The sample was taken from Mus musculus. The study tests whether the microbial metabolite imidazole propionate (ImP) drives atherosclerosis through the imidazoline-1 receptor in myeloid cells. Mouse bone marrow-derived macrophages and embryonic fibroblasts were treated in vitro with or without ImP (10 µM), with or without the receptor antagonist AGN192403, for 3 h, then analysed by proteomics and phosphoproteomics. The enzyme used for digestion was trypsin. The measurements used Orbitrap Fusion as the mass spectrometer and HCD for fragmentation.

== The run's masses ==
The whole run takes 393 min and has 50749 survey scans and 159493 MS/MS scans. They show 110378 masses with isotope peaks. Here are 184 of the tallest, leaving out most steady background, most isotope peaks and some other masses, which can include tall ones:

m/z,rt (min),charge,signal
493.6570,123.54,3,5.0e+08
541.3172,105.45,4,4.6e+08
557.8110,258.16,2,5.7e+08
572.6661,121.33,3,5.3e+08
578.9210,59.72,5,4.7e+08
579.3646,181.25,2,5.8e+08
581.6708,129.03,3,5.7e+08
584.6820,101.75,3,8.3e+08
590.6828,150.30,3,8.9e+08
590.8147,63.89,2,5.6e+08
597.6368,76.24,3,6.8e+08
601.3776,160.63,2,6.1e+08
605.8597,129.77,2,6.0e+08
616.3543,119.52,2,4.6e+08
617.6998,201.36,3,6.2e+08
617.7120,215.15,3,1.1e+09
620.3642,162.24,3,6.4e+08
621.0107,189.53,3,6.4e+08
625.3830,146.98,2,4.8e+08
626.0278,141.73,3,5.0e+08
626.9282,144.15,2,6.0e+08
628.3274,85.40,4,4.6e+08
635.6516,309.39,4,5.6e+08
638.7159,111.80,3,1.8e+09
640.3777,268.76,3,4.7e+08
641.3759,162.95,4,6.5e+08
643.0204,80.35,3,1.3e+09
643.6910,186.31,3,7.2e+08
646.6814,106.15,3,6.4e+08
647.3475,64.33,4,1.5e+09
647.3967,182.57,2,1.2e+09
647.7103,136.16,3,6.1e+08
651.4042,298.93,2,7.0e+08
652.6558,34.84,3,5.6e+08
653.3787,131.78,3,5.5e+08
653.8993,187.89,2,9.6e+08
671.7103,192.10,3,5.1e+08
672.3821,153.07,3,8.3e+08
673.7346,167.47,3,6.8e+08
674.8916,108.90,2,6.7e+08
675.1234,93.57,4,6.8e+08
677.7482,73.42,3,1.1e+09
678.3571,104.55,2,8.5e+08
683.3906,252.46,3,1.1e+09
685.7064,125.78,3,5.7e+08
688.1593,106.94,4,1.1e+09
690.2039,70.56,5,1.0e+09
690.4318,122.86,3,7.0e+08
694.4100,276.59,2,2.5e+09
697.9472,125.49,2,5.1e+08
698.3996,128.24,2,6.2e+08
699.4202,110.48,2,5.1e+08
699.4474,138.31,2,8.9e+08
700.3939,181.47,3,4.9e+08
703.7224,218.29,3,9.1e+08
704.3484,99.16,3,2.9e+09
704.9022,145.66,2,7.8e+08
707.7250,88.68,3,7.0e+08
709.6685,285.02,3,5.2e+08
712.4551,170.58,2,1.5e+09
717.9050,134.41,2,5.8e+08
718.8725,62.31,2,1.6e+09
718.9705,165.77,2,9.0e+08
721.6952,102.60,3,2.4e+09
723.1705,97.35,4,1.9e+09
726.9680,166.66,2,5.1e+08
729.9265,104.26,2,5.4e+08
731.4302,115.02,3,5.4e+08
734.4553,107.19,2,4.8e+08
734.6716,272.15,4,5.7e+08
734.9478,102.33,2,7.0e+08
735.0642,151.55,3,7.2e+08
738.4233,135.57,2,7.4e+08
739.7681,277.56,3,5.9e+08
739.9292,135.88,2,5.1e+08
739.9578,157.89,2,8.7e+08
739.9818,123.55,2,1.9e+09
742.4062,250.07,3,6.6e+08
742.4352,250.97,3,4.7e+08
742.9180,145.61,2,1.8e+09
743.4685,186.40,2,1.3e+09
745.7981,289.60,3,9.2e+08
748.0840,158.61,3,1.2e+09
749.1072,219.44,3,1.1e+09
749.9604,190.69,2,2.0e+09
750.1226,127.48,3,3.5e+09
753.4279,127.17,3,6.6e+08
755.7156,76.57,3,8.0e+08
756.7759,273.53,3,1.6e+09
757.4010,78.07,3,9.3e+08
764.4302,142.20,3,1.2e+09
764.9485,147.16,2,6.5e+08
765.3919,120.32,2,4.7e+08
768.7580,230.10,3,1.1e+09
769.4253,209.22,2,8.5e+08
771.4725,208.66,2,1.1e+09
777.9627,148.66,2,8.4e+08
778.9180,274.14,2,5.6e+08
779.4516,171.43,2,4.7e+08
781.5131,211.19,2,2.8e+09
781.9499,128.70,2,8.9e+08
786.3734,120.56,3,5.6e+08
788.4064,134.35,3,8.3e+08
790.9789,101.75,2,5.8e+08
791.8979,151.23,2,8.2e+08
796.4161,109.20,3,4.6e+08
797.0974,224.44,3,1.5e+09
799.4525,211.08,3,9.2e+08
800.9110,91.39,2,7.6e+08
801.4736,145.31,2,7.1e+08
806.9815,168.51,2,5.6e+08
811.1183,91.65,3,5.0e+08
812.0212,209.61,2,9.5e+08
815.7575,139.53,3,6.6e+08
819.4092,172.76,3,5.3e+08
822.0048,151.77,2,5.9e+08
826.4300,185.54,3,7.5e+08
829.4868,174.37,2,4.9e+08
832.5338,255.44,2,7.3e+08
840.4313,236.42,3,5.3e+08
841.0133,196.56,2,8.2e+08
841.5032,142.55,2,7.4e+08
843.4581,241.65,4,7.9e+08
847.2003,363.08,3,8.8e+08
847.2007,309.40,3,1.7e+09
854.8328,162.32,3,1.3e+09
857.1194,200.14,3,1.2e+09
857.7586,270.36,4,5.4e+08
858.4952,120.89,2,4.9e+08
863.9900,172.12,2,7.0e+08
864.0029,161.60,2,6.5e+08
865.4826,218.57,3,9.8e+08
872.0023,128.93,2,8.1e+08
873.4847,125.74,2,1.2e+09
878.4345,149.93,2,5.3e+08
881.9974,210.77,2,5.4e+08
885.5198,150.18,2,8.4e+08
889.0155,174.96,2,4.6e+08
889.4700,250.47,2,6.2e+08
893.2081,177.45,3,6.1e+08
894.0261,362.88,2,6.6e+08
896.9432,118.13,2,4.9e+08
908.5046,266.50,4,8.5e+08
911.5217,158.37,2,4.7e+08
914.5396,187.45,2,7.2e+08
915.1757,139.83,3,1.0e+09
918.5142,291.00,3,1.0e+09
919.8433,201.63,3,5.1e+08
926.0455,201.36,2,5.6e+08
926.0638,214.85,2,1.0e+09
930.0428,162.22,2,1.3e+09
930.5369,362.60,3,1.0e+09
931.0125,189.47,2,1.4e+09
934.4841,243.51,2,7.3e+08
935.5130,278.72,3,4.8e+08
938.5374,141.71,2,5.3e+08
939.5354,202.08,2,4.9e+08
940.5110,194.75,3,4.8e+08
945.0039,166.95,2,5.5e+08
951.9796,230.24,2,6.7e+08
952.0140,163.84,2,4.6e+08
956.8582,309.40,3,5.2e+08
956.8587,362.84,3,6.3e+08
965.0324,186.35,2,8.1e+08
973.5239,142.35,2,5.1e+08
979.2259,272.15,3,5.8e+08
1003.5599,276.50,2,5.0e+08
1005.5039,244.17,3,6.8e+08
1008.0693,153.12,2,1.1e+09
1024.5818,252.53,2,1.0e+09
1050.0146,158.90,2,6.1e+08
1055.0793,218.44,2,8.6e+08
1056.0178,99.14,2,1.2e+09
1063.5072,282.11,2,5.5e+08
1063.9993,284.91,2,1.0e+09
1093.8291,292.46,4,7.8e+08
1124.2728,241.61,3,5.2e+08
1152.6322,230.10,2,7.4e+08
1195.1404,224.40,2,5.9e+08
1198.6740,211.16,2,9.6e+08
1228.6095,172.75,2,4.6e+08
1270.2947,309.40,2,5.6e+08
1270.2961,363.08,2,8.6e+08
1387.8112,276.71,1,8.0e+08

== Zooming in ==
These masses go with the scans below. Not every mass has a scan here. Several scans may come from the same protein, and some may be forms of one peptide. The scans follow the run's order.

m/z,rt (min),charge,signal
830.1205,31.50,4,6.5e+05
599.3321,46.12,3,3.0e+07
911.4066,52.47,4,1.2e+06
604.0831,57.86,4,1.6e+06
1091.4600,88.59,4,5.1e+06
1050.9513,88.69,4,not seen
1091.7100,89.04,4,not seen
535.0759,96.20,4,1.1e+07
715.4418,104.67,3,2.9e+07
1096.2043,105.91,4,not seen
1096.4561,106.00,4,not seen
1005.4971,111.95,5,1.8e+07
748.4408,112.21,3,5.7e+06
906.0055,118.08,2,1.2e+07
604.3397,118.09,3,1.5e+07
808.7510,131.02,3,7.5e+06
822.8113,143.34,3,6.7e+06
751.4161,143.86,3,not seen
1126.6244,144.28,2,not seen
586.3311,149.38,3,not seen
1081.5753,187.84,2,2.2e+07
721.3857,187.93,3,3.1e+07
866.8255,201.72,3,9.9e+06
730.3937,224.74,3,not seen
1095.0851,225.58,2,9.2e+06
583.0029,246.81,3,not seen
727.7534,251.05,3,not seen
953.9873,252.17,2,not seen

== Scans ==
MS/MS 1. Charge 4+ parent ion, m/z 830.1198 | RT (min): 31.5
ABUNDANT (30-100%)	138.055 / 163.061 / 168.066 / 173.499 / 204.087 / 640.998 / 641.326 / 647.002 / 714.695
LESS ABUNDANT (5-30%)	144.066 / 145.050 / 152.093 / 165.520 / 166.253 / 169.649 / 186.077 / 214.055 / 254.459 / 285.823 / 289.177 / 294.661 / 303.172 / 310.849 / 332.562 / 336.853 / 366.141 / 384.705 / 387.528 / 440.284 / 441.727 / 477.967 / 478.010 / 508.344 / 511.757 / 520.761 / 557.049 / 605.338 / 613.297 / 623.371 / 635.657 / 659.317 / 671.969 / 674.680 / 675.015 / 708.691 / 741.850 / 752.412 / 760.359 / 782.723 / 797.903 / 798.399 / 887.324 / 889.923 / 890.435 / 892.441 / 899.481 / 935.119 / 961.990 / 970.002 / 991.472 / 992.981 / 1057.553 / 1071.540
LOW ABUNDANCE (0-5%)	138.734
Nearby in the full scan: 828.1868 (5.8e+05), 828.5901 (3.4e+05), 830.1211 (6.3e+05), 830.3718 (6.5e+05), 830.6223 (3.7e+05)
Interpreted peaks:
ion	m/z
HexNAc fragment	138.055
HexNAc fragment	144.066
HexNAc-2H2O	168.066
HexNAc-H2O	186.077
HexNAc	204.087
b2++	303.172
HexHexNAc	366.141
b3++	384.705
a1	440.284
b4++	441.727
y2	508.344
b6-H2O++	511.757
b6++	520.761
b2	605.338
y3	623.371
Y0+++	647.002
y9-NH3++	659.317
Y1+++	714.695
y4	752.412
y5	899.481
Y0++	970.002
y7	1057.553
Y1++	1071.540
Match: (+304.21)-YHYN(+1378.48)GTFEDGK(+304.21)
Match confidence: probable
From: Peptidyl-prolyl cis-trans isomerase FKBP10 (Fkbp10, Q61576)

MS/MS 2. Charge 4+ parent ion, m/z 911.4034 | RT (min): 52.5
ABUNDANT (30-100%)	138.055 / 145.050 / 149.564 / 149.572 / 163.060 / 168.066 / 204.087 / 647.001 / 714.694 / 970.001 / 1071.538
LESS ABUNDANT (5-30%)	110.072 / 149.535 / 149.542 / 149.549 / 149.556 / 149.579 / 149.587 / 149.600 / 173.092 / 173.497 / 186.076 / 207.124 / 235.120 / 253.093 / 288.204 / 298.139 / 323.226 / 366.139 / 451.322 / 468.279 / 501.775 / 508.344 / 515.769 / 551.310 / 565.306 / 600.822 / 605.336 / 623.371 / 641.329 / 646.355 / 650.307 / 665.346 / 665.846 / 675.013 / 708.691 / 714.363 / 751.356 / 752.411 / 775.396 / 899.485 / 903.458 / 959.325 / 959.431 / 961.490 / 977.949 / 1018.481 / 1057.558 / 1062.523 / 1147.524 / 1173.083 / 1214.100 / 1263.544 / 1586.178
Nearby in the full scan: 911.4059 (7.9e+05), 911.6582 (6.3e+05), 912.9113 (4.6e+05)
Interpreted peaks:
ion	m/z
imm H	110.072
HexNAc fragment	138.055
HexNAc-2H2O	168.066
HexNAc-H2O	186.076
HexNAc	204.087
HexHexNAc	366.139
y1	451.322
b1	468.279
y2	508.344
b2	605.336
y3	623.371
Y0+++	647.001
b8-NH3++	650.307
Y1+++	714.694
y4	752.411
y5	899.485
Y0++	970.001
y7	1057.558
Y1++	1071.538
Y2++	1173.083
Match: (+304.21)-YHYN(+1702.58)GTFEDGK(+304.21) isolated at M+1
Match confidence: probable
From: Peptidyl-prolyl cis-trans isomerase FKBP10 (Fkbp10, Q61576)

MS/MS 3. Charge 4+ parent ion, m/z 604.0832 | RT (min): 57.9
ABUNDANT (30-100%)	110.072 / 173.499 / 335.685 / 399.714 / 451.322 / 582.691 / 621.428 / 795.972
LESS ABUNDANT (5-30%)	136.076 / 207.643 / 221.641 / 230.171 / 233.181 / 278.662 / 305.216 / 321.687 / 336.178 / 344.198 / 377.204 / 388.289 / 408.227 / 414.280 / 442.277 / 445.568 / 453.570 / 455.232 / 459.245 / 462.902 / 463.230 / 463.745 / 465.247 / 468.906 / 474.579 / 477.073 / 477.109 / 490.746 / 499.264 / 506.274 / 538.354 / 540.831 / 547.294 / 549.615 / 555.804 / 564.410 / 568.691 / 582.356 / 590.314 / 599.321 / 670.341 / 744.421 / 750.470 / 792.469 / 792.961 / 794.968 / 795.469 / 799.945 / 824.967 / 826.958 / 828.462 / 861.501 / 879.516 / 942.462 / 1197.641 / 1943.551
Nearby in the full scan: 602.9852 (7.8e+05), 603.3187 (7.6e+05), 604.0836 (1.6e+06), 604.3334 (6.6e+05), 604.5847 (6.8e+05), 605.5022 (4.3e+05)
Interpreted peaks:
ion	m/z
imm H	110.072
b1++	221.641
b2++	278.662
cleaved tag	305.216
b3++	335.685
b4++	399.714
a1	414.280
b1	442.277
b9+++	445.568
y1	451.322
b5-NH3++	455.232
b5++	463.745
b10+++	474.579
b6-NH3++	490.746
b6++	499.264
b7-NH3++	547.294
b7++	555.804
y2	564.410
b8-H2O++	590.314
b8++	599.321
y3	621.428
y11++	744.421
y4	750.470
y12-NH3++	799.945
y5-H2O	861.501
y5	879.516
b8	1197.641
Match: (+304.21)-HNNQQALSHSIEEGLK(+304.21)
Match confidence: confident
From: E3 ubiquitin-protein ligase RING2 (Rnf2, Q9CQJ4)

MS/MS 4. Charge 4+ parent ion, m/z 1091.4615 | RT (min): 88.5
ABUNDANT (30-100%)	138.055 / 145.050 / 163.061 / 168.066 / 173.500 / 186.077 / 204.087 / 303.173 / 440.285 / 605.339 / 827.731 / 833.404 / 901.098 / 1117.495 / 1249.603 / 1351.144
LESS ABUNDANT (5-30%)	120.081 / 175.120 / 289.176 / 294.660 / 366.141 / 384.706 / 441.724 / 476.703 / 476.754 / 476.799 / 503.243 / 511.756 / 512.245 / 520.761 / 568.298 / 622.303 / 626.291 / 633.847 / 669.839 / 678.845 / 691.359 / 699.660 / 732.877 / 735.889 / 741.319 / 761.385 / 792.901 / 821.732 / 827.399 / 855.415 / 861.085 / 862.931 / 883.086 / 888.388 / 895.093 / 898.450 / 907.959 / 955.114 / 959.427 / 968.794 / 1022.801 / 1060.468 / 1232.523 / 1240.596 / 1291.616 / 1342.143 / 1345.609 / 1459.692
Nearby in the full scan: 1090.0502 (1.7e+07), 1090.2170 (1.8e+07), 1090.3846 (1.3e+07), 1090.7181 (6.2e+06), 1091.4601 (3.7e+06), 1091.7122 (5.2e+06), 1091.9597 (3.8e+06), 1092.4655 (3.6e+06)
Interpreted peaks:
ion	m/z
imm F	120.081
HexNAc fragment	138.055
HexNAc-2H2O	168.066
y1	175.120
HexNAc-H2O	186.077
HexNAc	204.087
b2++	303.173
HexHexNAc	366.141
b3++	384.706
a1	440.285
b4++	441.724
b6-H2O++	511.756
y4	512.245
b6++	520.761
b7-H2O++	568.298
b2	605.339
y5	626.291
b8++	633.847
b9++	691.359
y6	741.319
b11-H2O++	761.385
Y0+++	833.404
y7	888.388
Y1+++	901.098
y8	959.427
Y2+++	968.794
Y3+++	1022.801
y9	1060.468
y10	1117.495
y11	1232.523
Y0++	1249.603
y12	1345.609
Y1++	1351.144
Match: (+304.21)-YHYN(+1864.63)GTLLDGTAFDNSYSR
Match confidence: probable
From: Peptidyl-prolyl cis-trans isomerase FKBP10 (Fkbp10, Q61576)

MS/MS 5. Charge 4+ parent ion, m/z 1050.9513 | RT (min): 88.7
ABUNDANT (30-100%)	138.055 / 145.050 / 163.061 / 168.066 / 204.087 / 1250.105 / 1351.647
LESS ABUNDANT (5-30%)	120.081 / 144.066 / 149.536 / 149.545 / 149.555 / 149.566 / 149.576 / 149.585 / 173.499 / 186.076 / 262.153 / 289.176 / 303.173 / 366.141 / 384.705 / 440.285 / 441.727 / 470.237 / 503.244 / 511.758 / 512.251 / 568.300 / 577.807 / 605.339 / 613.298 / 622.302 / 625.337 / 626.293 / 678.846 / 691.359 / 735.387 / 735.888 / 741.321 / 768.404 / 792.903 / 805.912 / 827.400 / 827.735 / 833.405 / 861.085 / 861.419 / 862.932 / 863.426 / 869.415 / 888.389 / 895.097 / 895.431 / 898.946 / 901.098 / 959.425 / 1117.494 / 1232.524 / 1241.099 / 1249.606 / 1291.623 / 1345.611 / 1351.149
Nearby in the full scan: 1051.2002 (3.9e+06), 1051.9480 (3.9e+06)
Interpreted peaks:
ion	m/z
imm F	120.081
HexNAc fragment	138.055
HexNAc fragment	144.066
HexNAc-2H2O	168.066
HexNAc-H2O	186.076
HexNAc	204.087
y2	262.153
b2++	303.173
HexHexNAc	366.141
b3++	384.705
a1	440.285
b4++	441.727
b5++	470.237
b6-H2O++	511.758
y4	512.251
b7-H2O++	568.300
b2	605.339
b8-NH3++	625.337
y5	626.293
b9++	691.359
y6	741.321
b3	768.404
b12++	805.912
Y0+++	833.405
y7	888.389
Y1+++	901.098
y8	959.425
y10	1117.494
y11	1232.524
Y0++	1249.606
Y0++ 13C	1250.105
y12	1345.611
Y1++	1351.149
Y1++ 13C	1351.647
Match: (+304.21)-YHYN(+1702.58)GTLLDGTAFDNSYSR
Match confidence: probable
From: Peptidyl-prolyl cis-trans isomerase FKBP10 (Fkbp10, Q61576)

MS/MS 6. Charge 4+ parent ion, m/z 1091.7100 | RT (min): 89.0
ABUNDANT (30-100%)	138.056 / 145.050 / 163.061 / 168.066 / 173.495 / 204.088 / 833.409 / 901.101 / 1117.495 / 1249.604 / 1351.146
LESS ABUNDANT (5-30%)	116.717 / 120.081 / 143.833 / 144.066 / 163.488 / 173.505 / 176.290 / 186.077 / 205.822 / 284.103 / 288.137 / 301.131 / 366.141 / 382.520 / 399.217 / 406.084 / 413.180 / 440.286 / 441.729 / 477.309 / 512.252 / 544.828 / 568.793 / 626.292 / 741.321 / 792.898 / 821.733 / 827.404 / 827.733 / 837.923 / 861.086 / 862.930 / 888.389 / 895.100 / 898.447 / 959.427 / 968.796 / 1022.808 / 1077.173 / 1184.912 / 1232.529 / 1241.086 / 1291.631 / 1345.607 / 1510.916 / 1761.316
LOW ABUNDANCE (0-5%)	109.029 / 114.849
Interpreted peaks:
ion	m/z
imm F	120.081
HexNAc fragment	138.056
HexNAc fragment	144.066
HexNAc-2H2O	168.066
HexNAc-H2O	186.077
HexNAc	204.088
int HY	301.131
HexHexNAc	366.141
a1	440.286
b4++	441.729
y4	512.252
b7-NH3++	568.793
y5	626.292
y6	741.321
Y0+++	833.409
y7	888.389
Y1+++	901.101
y8	959.427
Y2+++	968.796
Y3+++	1022.808
y10	1117.495
y11	1232.529
Y0++	1249.604
y12	1345.607
Y1++	1351.146
Match: (+304.21)-YHYN(+1864.63)GTLLDGTAFDNSYSR isolated at M+1
Match confidence: probable
From: Peptidyl-prolyl cis-trans isomerase FKBP10 (Fkbp10, Q61576)

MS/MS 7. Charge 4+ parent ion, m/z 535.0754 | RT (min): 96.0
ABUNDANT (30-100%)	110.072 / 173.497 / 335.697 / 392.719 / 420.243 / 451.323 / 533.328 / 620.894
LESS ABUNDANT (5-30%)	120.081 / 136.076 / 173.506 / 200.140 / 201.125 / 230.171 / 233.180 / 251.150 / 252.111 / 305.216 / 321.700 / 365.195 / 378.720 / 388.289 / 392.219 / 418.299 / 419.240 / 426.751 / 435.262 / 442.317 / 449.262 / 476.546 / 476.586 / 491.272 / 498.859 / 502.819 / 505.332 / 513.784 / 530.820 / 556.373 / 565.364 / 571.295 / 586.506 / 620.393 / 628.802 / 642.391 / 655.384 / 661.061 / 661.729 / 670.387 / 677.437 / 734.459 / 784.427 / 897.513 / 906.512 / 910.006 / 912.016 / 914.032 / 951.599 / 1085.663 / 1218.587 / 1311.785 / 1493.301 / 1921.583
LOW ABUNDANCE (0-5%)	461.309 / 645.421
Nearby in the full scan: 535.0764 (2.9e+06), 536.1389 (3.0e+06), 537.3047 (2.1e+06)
Interpreted peaks:
ion	m/z
imm H	110.072
int IH	251.150
int HN	252.111
cleaved tag	305.216
b3++	335.697
int IHN	365.195
b4++	392.719
b1	420.243
y2++	442.317
b5++	449.262
y1	451.323
y3++	498.859
a2	505.332
b6++	513.784
precursor-NH3++++	530.820
b2	533.328
y4++	556.373
b7++	571.295
y5++	620.894
a3	642.391
b3	670.387
y6++	677.437
y7++	734.459
b4	784.427
b5	897.513
Match: (+304.21)-DIHNLEDIK(+304.21)K(+304.21)
Match confidence: confident
From: Laminin subunit gamma-1 (Lamc1, P02468)

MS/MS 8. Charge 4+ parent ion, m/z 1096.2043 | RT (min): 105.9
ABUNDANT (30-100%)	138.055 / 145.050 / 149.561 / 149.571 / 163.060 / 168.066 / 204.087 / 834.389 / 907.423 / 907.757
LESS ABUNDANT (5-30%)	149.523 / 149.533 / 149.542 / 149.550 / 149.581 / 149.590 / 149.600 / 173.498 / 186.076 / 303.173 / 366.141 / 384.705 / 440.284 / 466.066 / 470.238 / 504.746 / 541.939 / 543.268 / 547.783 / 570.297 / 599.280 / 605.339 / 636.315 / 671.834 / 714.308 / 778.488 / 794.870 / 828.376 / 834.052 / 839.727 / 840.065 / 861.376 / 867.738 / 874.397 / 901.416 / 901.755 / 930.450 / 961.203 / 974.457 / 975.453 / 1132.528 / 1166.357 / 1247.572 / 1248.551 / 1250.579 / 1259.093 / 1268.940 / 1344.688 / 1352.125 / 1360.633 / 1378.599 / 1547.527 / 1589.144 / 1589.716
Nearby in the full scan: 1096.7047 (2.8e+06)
Interpreted peaks:
ion	m/z
HexNAc fragment	138.055
HexNAc-2H2O	168.066
HexNAc-H2O	186.076
HexNAc	204.087
b2++	303.173
HexHexNAc	366.141
b3++	384.705
a1	440.284
b5++	470.238
b6-H2O++	504.746
b7++	570.297
y5	599.280
b2	605.339
y6	714.308
Y0+++	839.727
Y0+++ 13C	840.065
y7	861.376
Y1+++	907.423
Y1+++ 13C	907.757
y8	974.457
y10	1132.528
Y0++	1259.093
Y1++	1360.633
y12	1378.599
Match: (+304.21)-YHYN(+1864.63)GSLMDGTLFDSSYSR
Match confidence: probable
From: Peptidyl-prolyl cis-trans isomerase FKBP10 (Fkbp10, Q61576)

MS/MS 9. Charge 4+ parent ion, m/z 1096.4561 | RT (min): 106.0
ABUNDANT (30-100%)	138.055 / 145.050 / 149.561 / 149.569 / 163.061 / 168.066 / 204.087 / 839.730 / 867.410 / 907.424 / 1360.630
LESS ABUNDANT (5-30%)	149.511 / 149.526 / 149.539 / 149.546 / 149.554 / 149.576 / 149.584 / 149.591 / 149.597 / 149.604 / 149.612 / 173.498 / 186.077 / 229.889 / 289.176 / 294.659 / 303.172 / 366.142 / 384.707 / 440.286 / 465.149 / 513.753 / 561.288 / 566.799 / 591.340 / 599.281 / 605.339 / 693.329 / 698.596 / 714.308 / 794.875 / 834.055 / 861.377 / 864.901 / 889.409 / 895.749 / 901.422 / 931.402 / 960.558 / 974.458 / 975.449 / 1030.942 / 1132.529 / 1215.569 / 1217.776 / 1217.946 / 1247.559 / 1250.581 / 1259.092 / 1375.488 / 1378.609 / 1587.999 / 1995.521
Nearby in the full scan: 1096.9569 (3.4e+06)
Interpreted peaks:
ion	m/z
HexNAc fragment	138.055
HexNAc-2H2O	168.066
HexNAc-H2O	186.077
HexNAc	204.087
b2++	303.172
HexHexNAc	366.142
b3++	384.707
a1	440.286
b6++	513.753
b7-H2O++	561.288
y5	599.281
b2	605.339
b9++	693.329
y6	714.308
Y0+++	839.730
y7	861.377
Y1+++	907.424
y8	974.458
y10	1132.529
y11	1247.559
Y0++	1259.092
Y1++	1360.630
y12	1378.609
Match: (+304.21)-YHYN(+1864.63)GSLMDGTLFDSSYSR isolated at M+1
Match confidence: probable
From: Peptidyl-prolyl cis-trans isomerase FKBP10 (Fkbp10, Q61576)

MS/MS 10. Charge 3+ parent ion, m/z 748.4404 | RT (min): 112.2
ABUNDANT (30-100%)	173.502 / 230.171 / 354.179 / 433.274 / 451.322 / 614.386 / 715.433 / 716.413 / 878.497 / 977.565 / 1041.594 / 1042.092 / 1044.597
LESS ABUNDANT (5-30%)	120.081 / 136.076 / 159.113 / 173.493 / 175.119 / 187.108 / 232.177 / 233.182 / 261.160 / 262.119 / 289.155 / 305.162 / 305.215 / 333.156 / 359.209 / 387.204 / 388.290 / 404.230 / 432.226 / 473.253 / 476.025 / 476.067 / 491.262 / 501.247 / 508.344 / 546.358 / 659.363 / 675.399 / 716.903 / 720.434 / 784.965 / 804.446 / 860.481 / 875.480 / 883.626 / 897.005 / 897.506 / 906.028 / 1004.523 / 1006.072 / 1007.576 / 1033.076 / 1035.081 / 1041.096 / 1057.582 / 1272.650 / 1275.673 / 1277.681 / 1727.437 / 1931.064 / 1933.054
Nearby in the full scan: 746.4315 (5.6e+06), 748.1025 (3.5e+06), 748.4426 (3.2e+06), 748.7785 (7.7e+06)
Interpreted peaks:
ion	m/z
cleaved tag	305.215
b1	433.274
y1	451.322
b2	546.358
b3	675.399
y7++	720.434
y8++	784.965
b4	804.446
b5	875.480
y2	883.626
b10++	897.005
y10-NH3++	897.506
y10++	906.028
b6	1004.523
Match: (+304.21)-QLEEAENELK(+304.21)K(+304.21)
Match confidence: confident
From: a variant or close relative of Laminin subunit gamma-1 (Lamc1, P02468)

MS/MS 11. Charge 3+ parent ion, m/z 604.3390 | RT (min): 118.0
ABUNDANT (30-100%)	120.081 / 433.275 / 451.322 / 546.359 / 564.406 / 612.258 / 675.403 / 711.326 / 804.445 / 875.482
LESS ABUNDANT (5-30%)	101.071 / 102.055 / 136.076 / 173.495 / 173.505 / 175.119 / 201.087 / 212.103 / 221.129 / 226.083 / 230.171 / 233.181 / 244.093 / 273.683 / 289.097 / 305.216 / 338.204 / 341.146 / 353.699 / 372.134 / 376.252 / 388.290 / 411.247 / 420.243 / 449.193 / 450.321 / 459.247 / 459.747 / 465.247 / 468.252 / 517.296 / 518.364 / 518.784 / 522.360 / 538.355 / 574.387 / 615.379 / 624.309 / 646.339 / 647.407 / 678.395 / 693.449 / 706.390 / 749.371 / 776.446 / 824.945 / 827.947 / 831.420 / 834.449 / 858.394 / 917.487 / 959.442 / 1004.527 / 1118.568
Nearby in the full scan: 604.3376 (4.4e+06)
Compared with scan 10, the neutral mass is about 432.30 Da lighter. The peaks in common include scan 10's b1, b2, b3, b4, b5, b6 and y1.
Interpreted peaks:
ion	m/z
imm Q	101.071
imm E	102.055
int EA	201.087
int EN-H2O	226.083
int EN	244.093
cleaved tag	305.216
b1	433.275
y1	451.322
a2	518.364
b2	546.359
y2	564.406
a3	647.407
b3	675.403
y3	693.449
a4	776.446
b4	804.445
b5	875.482
b6	1004.527
b7	1118.568
Match: (+304.21)-QLEEAENELK(+304.21)
Match confidence: confident
From: Laminin subunit gamma-1 (Lamc1, P02468)

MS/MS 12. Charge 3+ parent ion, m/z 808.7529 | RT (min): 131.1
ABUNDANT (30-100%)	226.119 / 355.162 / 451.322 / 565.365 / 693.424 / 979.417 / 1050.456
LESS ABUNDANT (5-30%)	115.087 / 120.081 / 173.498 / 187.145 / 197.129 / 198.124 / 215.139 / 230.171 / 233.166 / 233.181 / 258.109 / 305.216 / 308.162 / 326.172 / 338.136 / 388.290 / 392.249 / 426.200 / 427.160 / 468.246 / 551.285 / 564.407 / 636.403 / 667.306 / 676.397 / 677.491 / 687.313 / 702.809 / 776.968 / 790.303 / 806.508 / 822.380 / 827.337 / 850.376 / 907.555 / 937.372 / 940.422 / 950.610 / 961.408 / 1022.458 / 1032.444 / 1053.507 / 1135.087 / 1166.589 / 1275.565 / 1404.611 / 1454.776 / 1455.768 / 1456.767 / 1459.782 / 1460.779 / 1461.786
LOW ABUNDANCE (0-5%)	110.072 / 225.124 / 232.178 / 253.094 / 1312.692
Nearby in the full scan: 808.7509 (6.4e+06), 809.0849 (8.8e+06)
Interpreted peaks:
ion	m/z
imm H	110.072
imm F	120.081
int IT-CO	187.145
int IT-H2O	197.129
int PQ-CO	198.124
int IT	215.139
int PQ	226.119
a2	233.166
int HD	253.094
int QE	258.109
cleaved tag	305.216
int PQE	355.162
int EAPQ	426.200
int SSHD	427.160
y1	451.322
int PQEI	468.246
y2	565.365
y3	636.403
y4-NH3	676.397
b6	687.313
y4	693.424
b12++	702.809
y5	806.508
a7	822.380
b7	850.376
y6	907.555
b8-H2O	961.408
b8	979.417
a9	1022.458
b9-H2O	1032.444
b9	1050.456
b11	1275.565
b12	1404.611
Match: LFSSHDYEAPQEITLGANK(+304.21)
Match confidence: confident
From: Peptidyl-prolyl cis-trans isomerase FKBP10 (Fkbp10, Q61576)

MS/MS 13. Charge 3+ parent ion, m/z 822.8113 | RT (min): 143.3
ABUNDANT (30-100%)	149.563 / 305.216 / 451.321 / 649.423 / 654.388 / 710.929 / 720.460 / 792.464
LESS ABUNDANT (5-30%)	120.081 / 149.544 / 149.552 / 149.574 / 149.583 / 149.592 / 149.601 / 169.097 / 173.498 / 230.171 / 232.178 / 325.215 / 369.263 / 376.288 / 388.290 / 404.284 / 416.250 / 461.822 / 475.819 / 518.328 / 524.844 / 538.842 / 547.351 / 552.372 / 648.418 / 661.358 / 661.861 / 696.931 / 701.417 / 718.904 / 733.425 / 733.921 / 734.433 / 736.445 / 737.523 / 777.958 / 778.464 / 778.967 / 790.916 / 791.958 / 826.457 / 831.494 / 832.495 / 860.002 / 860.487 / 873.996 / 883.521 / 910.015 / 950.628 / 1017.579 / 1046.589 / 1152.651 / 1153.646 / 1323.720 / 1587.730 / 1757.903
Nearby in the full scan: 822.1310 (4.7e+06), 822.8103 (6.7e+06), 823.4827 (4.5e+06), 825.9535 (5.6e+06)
Interpreted peaks:
ion	m/z
int AP	169.097
cleaved tag	305.216
y3++	325.215
a1	376.288
b1	404.284
y1	451.321
b3++	475.819
b2	518.328
int NK(+304.21)	547.351
y2	552.372
y3	649.423
b6++	654.388
b7++	710.929
y4	720.460
b8++	792.464
b9++	873.996
y5	883.521
b3	950.628
y6	1046.589
Match: (+304.21)-VNK(+304.21)PMELYYAPTK(+304.21)
Match confidence: confident
From: E3 ubiquitin-protein ligase RING2 (Rnf2, Q9CQJ4)

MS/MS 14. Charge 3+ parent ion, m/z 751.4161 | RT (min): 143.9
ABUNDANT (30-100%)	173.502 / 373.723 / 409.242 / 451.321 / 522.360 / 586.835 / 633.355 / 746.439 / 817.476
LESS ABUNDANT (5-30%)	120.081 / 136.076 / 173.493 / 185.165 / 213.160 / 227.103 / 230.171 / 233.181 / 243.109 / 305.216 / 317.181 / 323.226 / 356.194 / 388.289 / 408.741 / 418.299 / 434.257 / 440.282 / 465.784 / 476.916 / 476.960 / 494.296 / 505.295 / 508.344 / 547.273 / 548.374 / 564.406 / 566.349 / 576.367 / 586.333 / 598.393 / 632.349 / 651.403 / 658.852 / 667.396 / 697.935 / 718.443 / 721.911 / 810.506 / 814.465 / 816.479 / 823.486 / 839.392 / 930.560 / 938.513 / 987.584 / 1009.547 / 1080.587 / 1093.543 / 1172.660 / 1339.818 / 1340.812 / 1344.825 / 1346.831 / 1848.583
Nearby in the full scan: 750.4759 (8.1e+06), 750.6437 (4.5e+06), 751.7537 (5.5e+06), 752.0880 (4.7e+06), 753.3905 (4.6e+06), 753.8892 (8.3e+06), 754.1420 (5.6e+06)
Interpreted peaks:
ion	m/z
int GNA	243.109
cleaved tag	305.216
int ALGN	356.194
b1	434.257
y1	451.321
b2	505.295
y2	522.360
b3	633.355
y3	651.403
a4	718.443
b4	746.439
b5	817.476
y5	823.486
b6	930.560
y6	938.513
b7	987.584
y7	1009.547
y8	1080.587
b9	1172.660
Match: (+304.21)-EAQLALGNAAADATEAK(+304.21)
Match confidence: confident
From: Laminin subunit gamma-1 (Lamc1, P02468)

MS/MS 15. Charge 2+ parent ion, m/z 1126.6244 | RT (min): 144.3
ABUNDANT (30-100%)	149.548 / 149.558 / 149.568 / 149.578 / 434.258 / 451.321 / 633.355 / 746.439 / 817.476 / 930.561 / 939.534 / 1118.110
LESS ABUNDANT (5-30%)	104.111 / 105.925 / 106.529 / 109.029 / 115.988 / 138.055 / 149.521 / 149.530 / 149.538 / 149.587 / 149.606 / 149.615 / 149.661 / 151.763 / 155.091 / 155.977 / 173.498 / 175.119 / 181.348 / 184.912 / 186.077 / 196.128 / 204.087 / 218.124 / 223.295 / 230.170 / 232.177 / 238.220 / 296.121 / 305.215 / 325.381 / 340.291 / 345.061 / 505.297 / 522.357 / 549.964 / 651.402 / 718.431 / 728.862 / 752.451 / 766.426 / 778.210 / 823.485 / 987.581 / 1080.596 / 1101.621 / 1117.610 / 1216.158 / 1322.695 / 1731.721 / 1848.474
Same neutral mass as scan 14, at another charge and at about the same time. Shared peaks include scan 14's b5, b6, b7, y1, y2, y3, y5 and y8.
Interpreted peaks:
ion	m/z
cleaved tag	305.215
b1	434.258
y1	451.321
b2	505.297
y2	522.357
b3	633.355
y3	651.402
b4	746.439
y4	752.451
b5	817.476
y5	823.485
b6	930.561
b7	987.581
y8	1080.596
b8	1101.621
precursor-H2O++	1117.610
precursor-NH3++	1118.110
y11	1322.695
Match: (+304.21)-EAQLALGNAAADATEAK(+304.21)
Match confidence: confident
From: Laminin subunit gamma-1 (Lamc1, P02468)

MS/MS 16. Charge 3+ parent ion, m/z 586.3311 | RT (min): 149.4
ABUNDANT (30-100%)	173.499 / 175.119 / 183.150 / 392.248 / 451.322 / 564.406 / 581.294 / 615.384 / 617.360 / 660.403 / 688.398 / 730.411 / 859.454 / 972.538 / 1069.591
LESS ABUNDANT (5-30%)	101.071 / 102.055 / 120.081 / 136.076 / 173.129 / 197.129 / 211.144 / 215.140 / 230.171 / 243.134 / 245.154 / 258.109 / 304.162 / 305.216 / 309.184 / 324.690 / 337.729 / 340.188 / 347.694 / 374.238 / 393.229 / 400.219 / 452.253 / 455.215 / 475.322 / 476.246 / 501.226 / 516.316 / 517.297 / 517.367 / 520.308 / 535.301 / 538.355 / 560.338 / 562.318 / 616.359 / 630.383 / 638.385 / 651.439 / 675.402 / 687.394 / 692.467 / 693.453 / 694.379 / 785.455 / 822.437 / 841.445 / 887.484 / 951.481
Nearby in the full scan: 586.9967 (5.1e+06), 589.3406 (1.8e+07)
Interpreted peaks:
ion	m/z
imm E	102.055
y1	175.119
int PL-CO	183.150
int PL	211.144
int LE-CO	215.140
int LE	243.134
y2	304.162
cleaved tag	305.216
int PLE	340.188
b1	392.248
y3-NH3	400.219
int PLED	455.215
y4	516.316
y9++	535.301
b3	560.338
y5	615.384
b4	617.360
a5	660.403
b5	688.398
y6	730.411
b6	785.455
y7-H2O	841.445
y7	859.454
y8	972.538
y9	1069.591
Match: (+304.21)-SPAGAPLEDVVIER
Match confidence: confident
From: Peptidyl-prolyl cis-trans isomerase FKBP10 (Fkbp10, Q61576)

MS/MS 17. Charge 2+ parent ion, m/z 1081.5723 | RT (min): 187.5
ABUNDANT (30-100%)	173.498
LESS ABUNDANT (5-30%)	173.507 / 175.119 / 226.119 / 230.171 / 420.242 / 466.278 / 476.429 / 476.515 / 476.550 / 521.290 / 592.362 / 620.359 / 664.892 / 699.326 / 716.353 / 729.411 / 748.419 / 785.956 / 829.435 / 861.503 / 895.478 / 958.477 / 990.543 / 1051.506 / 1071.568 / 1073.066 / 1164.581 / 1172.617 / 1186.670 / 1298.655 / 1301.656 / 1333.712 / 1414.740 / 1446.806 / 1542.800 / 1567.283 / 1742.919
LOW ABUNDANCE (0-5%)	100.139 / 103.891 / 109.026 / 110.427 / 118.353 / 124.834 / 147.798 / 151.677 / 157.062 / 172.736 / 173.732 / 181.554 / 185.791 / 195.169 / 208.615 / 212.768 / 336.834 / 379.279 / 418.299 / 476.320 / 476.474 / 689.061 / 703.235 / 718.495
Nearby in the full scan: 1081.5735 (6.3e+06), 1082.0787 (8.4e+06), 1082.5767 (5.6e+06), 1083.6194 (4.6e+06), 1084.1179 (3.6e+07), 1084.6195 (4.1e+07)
Interpreted peaks:
ion	m/z
y1	175.119
int PQ	226.119
b1	420.242
b2	521.290
a3	592.362
b3	620.359
y6-NH3	699.326
y6	716.353
b4	748.419
y7	829.435
b5	861.503
y8	958.477
b6	990.543
y9	1071.568
precursor-NH3++	1073.066
y10	1172.617
b8-H2O	1186.670
y11	1301.656
b9	1333.712
y12	1414.740
b10	1446.806
y13	1542.800
y15	1742.919
Match: (+304.21)-DTVQLETLELPQGC(+57.02)VR
Match confidence: confident
From: Peptidyl-prolyl cis-trans isomerase FKBP10 (Fkbp10, Q61576)

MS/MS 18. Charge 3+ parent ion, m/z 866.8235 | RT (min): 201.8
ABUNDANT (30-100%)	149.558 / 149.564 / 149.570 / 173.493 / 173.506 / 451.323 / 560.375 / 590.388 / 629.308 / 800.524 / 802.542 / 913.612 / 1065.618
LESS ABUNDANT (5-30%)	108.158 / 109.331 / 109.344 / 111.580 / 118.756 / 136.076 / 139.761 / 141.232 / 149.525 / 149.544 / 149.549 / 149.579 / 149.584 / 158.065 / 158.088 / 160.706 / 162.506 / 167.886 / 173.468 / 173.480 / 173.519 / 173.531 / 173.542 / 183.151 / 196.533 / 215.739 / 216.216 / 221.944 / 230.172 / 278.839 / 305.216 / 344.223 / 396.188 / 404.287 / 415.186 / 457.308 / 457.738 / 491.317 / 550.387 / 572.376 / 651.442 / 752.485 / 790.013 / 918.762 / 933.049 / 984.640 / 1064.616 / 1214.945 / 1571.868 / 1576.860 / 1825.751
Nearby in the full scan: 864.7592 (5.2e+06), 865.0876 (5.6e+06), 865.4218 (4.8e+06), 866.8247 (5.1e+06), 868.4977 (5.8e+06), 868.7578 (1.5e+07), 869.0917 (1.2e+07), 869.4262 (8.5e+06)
Interpreted peaks:
ion	m/z
imm Y	136.076
cleaved tag	305.216
b1	404.287
int PSET	415.186
y1	451.323
b2	491.317
y2	550.387
b3-H2O	572.376
b3	590.388
y3	651.442
y4	752.485
b5	800.524
b6	913.612
b7	984.640
y7	1065.618
Match: (+304.21)-VSVPLIAQGNSYPSETTVK(+304.21)
Match confidence: confident
From: Laminin subunit gamma-1 (Lamc1, P02468)

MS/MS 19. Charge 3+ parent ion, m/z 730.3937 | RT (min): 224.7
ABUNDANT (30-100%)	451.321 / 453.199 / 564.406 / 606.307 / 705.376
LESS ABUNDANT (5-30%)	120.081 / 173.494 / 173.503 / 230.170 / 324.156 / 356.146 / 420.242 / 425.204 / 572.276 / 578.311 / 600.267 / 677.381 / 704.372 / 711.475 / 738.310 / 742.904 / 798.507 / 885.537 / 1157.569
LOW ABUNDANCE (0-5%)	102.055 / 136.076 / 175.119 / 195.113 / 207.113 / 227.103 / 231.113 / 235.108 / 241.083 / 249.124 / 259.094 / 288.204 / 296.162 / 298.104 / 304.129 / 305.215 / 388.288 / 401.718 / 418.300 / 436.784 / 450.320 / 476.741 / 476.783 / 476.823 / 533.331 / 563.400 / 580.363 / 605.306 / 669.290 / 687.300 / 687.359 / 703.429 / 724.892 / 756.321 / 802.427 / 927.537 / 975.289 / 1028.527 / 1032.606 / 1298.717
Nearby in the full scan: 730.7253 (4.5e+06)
Interpreted peaks:
ion	m/z
imm E	102.055
imm F	120.081
int PP	195.113
int FS-CO	207.113
int PE	227.103
int FS	235.108
int EE-H2O	241.083
int EE	259.094
cleaved tag	305.215
int PPE	324.156
int PEE	356.146
b1	420.242
y1	451.321
int PPEE	453.199
y2	564.406
a3	578.311
int PPEEF	600.267
b3	606.307
a4	677.381
int PPEEFS	687.300
b4-H2O	687.359
b4	705.376
y3	711.475
y10++	742.904
y4	798.507
b5	802.427
y5	885.537
b7	1028.527
y6	1032.606
b8	1157.569
Match: (+304.21)-DGEVPPEEFSSFIK(+304.21)
Match confidence: confident
From: Peptidyl-prolyl cis-trans isomerase FKBP10 (Fkbp10, Q61576)

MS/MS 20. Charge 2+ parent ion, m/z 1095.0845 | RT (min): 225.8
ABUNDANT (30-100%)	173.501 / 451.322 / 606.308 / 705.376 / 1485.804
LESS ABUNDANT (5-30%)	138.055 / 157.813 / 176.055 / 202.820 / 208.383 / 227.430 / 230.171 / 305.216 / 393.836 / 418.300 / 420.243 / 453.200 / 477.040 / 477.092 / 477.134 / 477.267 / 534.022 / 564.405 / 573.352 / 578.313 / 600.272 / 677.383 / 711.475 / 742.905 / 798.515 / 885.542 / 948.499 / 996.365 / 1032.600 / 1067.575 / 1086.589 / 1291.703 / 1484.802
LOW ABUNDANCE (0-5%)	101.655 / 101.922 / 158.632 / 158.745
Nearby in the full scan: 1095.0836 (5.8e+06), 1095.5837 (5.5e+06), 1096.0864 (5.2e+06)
The same neutral mass as scan 19, at another charge. Recurring here: scan 19's b4, y1, y2, y3, y4, y5, y6 and y10++.
Interpreted peaks:
ion	m/z
cleaved tag	305.216
b1	420.243
y1	451.322
int PPEE	453.200
b2	477.267
y2	564.405
a3	578.313
int PPEEF	600.272
b3	606.308
a4	677.383
b4	705.376
y3	711.475
y10++	742.905
y4	798.515
y5	885.542
y6	1032.600
y10	1484.802
Match: (+304.21)-DGEVPPEEFSSFIK(+304.21)
Match confidence: confident
From: Peptidyl-prolyl cis-trans isomerase FKBP10 (Fkbp10, Q61576)

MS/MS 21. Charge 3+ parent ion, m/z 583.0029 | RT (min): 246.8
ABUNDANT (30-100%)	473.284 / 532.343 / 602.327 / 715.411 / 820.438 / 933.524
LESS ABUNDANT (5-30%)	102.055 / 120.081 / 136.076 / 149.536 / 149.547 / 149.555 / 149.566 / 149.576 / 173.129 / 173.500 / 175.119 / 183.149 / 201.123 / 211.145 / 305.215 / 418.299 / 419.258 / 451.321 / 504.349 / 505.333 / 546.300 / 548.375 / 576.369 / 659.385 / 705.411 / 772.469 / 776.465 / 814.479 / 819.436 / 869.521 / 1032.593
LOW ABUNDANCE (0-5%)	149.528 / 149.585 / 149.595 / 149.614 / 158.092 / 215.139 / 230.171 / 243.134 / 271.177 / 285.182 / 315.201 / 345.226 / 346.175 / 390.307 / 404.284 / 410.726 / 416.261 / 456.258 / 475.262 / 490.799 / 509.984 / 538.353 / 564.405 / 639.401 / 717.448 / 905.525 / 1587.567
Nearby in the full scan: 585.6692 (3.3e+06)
Interpreted peaks:
ion	m/z
imm E	102.055
y1-NH3	158.092
y1	175.119
int LE-CO	215.139
int LE	243.134
y2-NH3	271.177
cleaved tag	305.215
y3	345.226
a1	390.307
y4	416.261
b1	418.299
y5-NH3	456.258
y5	473.284
b2	505.333
a3	548.375
b3	576.369
y6	602.327
b4	705.411
y7	715.411
y8	814.479
b5	820.438
a6	905.525
b6	933.524
b7	1032.593
Match: (+304.21)-LSAEDLVLEGAGLR
Match confidence: confident
From: Laminin subunit gamma-1 (Lamc1, P02468)

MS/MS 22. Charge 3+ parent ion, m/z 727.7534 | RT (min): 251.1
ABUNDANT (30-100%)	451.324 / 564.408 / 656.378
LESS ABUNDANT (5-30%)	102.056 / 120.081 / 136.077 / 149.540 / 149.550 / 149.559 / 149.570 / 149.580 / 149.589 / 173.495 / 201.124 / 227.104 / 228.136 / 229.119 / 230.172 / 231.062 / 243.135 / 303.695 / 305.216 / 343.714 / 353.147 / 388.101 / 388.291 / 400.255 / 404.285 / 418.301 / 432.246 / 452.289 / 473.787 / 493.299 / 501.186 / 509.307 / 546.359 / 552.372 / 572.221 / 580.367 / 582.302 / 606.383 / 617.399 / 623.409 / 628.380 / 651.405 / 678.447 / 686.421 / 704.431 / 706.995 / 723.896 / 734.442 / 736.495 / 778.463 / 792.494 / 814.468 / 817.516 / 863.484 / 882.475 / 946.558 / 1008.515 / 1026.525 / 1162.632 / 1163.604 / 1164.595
Interpreted peaks:
ion	m/z
imm E	102.056
cleaved tag	305.216
y1	451.324
b2	493.299
y2	564.408
b3	606.383
y3	678.447
b4	734.442
y4	792.494
b5	863.484
b8	1163.604
Match: (+304.21)-STLQEANDILNNLK(+304.21)
Match confidence: confident
From: Laminin subunit gamma-1 (Lamc1, P02468)
Apparently also in the isolation window: (+304.21)-LQASLESEVNALATK(+304.21) (3+), giving b2 546.359, y2 552.372, b3 617.399, y3 623.409, b4 704.431, y4 736.495, b5 817.516, b6 946.558, b8 1162.632

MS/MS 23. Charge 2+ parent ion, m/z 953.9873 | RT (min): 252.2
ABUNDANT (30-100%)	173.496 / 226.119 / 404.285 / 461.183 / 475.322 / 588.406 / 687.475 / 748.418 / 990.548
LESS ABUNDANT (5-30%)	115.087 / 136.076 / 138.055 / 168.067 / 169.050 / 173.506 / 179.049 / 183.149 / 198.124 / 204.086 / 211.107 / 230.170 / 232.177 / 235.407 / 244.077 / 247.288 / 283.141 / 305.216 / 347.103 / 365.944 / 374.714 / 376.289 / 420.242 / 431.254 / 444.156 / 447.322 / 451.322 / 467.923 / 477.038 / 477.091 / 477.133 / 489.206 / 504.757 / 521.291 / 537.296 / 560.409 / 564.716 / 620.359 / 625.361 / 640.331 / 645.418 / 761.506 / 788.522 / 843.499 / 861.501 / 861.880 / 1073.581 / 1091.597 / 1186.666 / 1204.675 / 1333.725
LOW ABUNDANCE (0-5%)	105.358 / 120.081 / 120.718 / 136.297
Relative to scan 17, the neutral mass is about 255.17 Da lighter. The peaks in common include scan 17's b1, b2, b3, b4, b5, b6 and b9. Shifted by that mass: scan 17's y6 to 461.183 (y4 here).
Interpreted peaks:
ion	m/z
y1	179.049
int PQG	283.141
cleaved tag	305.216
y3-NH3	347.103
b1	420.242
y4-NH3	444.156
y4	461.183
b2	521.291
b3	620.359
b4	748.418
b5-H2O	843.499
b5	861.501
b6	990.548
b7-H2O	1073.581
b7	1091.597
b8-H2O	1186.666
b8	1204.675
b9	1333.725
Match: (+304.21)-DTVQLETLELPQGC(+57.02)
Match confidence: confident
From: Peptidyl-prolyl cis-trans isomerase FKBP10 (Fkbp10, Q61576)

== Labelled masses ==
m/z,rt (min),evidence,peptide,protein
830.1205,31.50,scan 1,(+304.21)-YHYN(+1378.48)GTFEDGK(+304.21),Fkbp10
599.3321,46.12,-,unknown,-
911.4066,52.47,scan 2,(+304.21)-YHYN(+1702.58)GTFEDGK(+304.21) isolated at M+1,Fkbp10
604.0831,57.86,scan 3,(+304.21)-HNNQQALSHSIEEGLK(+304.21),Rnf2
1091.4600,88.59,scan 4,(+304.21)-YHYN(+1864.63)GTLLDGTAFDNSYSR,Fkbp10
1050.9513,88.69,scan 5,(+304.21)-YHYN(+1702.58)GTLLDGTAFDNSYSR,Fkbp10
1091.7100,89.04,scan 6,(+304.21)-YHYN(+1864.63)GTLLDGTAFDNSYSR isolated at M+1,Fkbp10
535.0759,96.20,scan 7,(+304.21)-DIHNLEDIK(+304.21)K(+304.21),Lamc1
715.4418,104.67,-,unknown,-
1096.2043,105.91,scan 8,(+304.21)-YHYN(+1864.63)GSLMDGTLFDSSYSR,Fkbp10
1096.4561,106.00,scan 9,(+304.21)-YHYN(+1864.63)GSLMDGTLFDSSYSR isolated at M+1,Fkbp10
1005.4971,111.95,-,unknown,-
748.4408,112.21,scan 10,(+304.21)-QLEEAENELK(+304.21)K(+304.21),a variant or close relative of Lamc1
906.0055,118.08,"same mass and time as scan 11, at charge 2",(+304.21)-QLEEAENELK(+304.21),Lamc1
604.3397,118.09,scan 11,(+304.21)-QLEEAENELK(+304.21),Lamc1
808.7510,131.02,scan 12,LFSSHDYEAPQEITLGANK(+304.21),Fkbp10
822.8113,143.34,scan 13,(+304.21)-VNK(+304.21)PMELYYAPTK(+304.21),Rnf2
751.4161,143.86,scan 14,(+304.21)-EAQLALGNAAADATEAK(+304.21),Lamc1
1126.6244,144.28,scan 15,(+304.21)-EAQLALGNAAADATEAK(+304.21),Lamc1
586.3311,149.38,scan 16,(+304.21)-SPAGAPLEDVVIER,Fkbp10
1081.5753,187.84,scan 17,(+304.21)-DTVQLETLELPQGC(+57.02)VR,Fkbp10
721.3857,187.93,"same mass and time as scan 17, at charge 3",(+304.21)-DTVQLETLELPQGC(+57.02)VR,Fkbp10
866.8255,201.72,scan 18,(+304.21)-VSVPLIAQGNSYPSETTVK(+304.21),Lamc1
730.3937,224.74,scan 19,(+304.21)-DGEVPPEEFSSFIK(+304.21),Fkbp10
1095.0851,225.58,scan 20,(+304.21)-DGEVPPEEFSSFIK(+304.21),Fkbp10
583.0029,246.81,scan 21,(+304.21)-LSAEDLVLEGAGLR,Lamc1
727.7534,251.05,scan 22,(+304.21)-STLQEANDILNNLK(+304.21),Lamc1
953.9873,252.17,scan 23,(+304.21)-DTVQLETLELPQGC(+57.02),Fkbp10

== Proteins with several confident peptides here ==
- Scans 1, 2, 4, 5, 6, 8, 9, 12, 16, 17, 19, 20 and 23: 8 peptides of Peptidyl-prolyl cis-trans isomerase FKBP10 (Fkbp10, Q61576). These scans cover residues 34-47, 66-76, 178-196, 265-280, 290-308, 415-433 and 513-526 of its 581 residues.
- Scans 3 and 13: 2 peptides of E3 ubiquitin-protein ligase RING2 (Rnf2, Q9CQJ4). These scans cover residues 134-149 and 321-333 of its 336 residues.
- Scans 7, 10, 11, 14, 15, 18, 21 and 22: 7 peptides of Laminin subunit gamma-1 (Lamc1, P02468) or of its close relatives.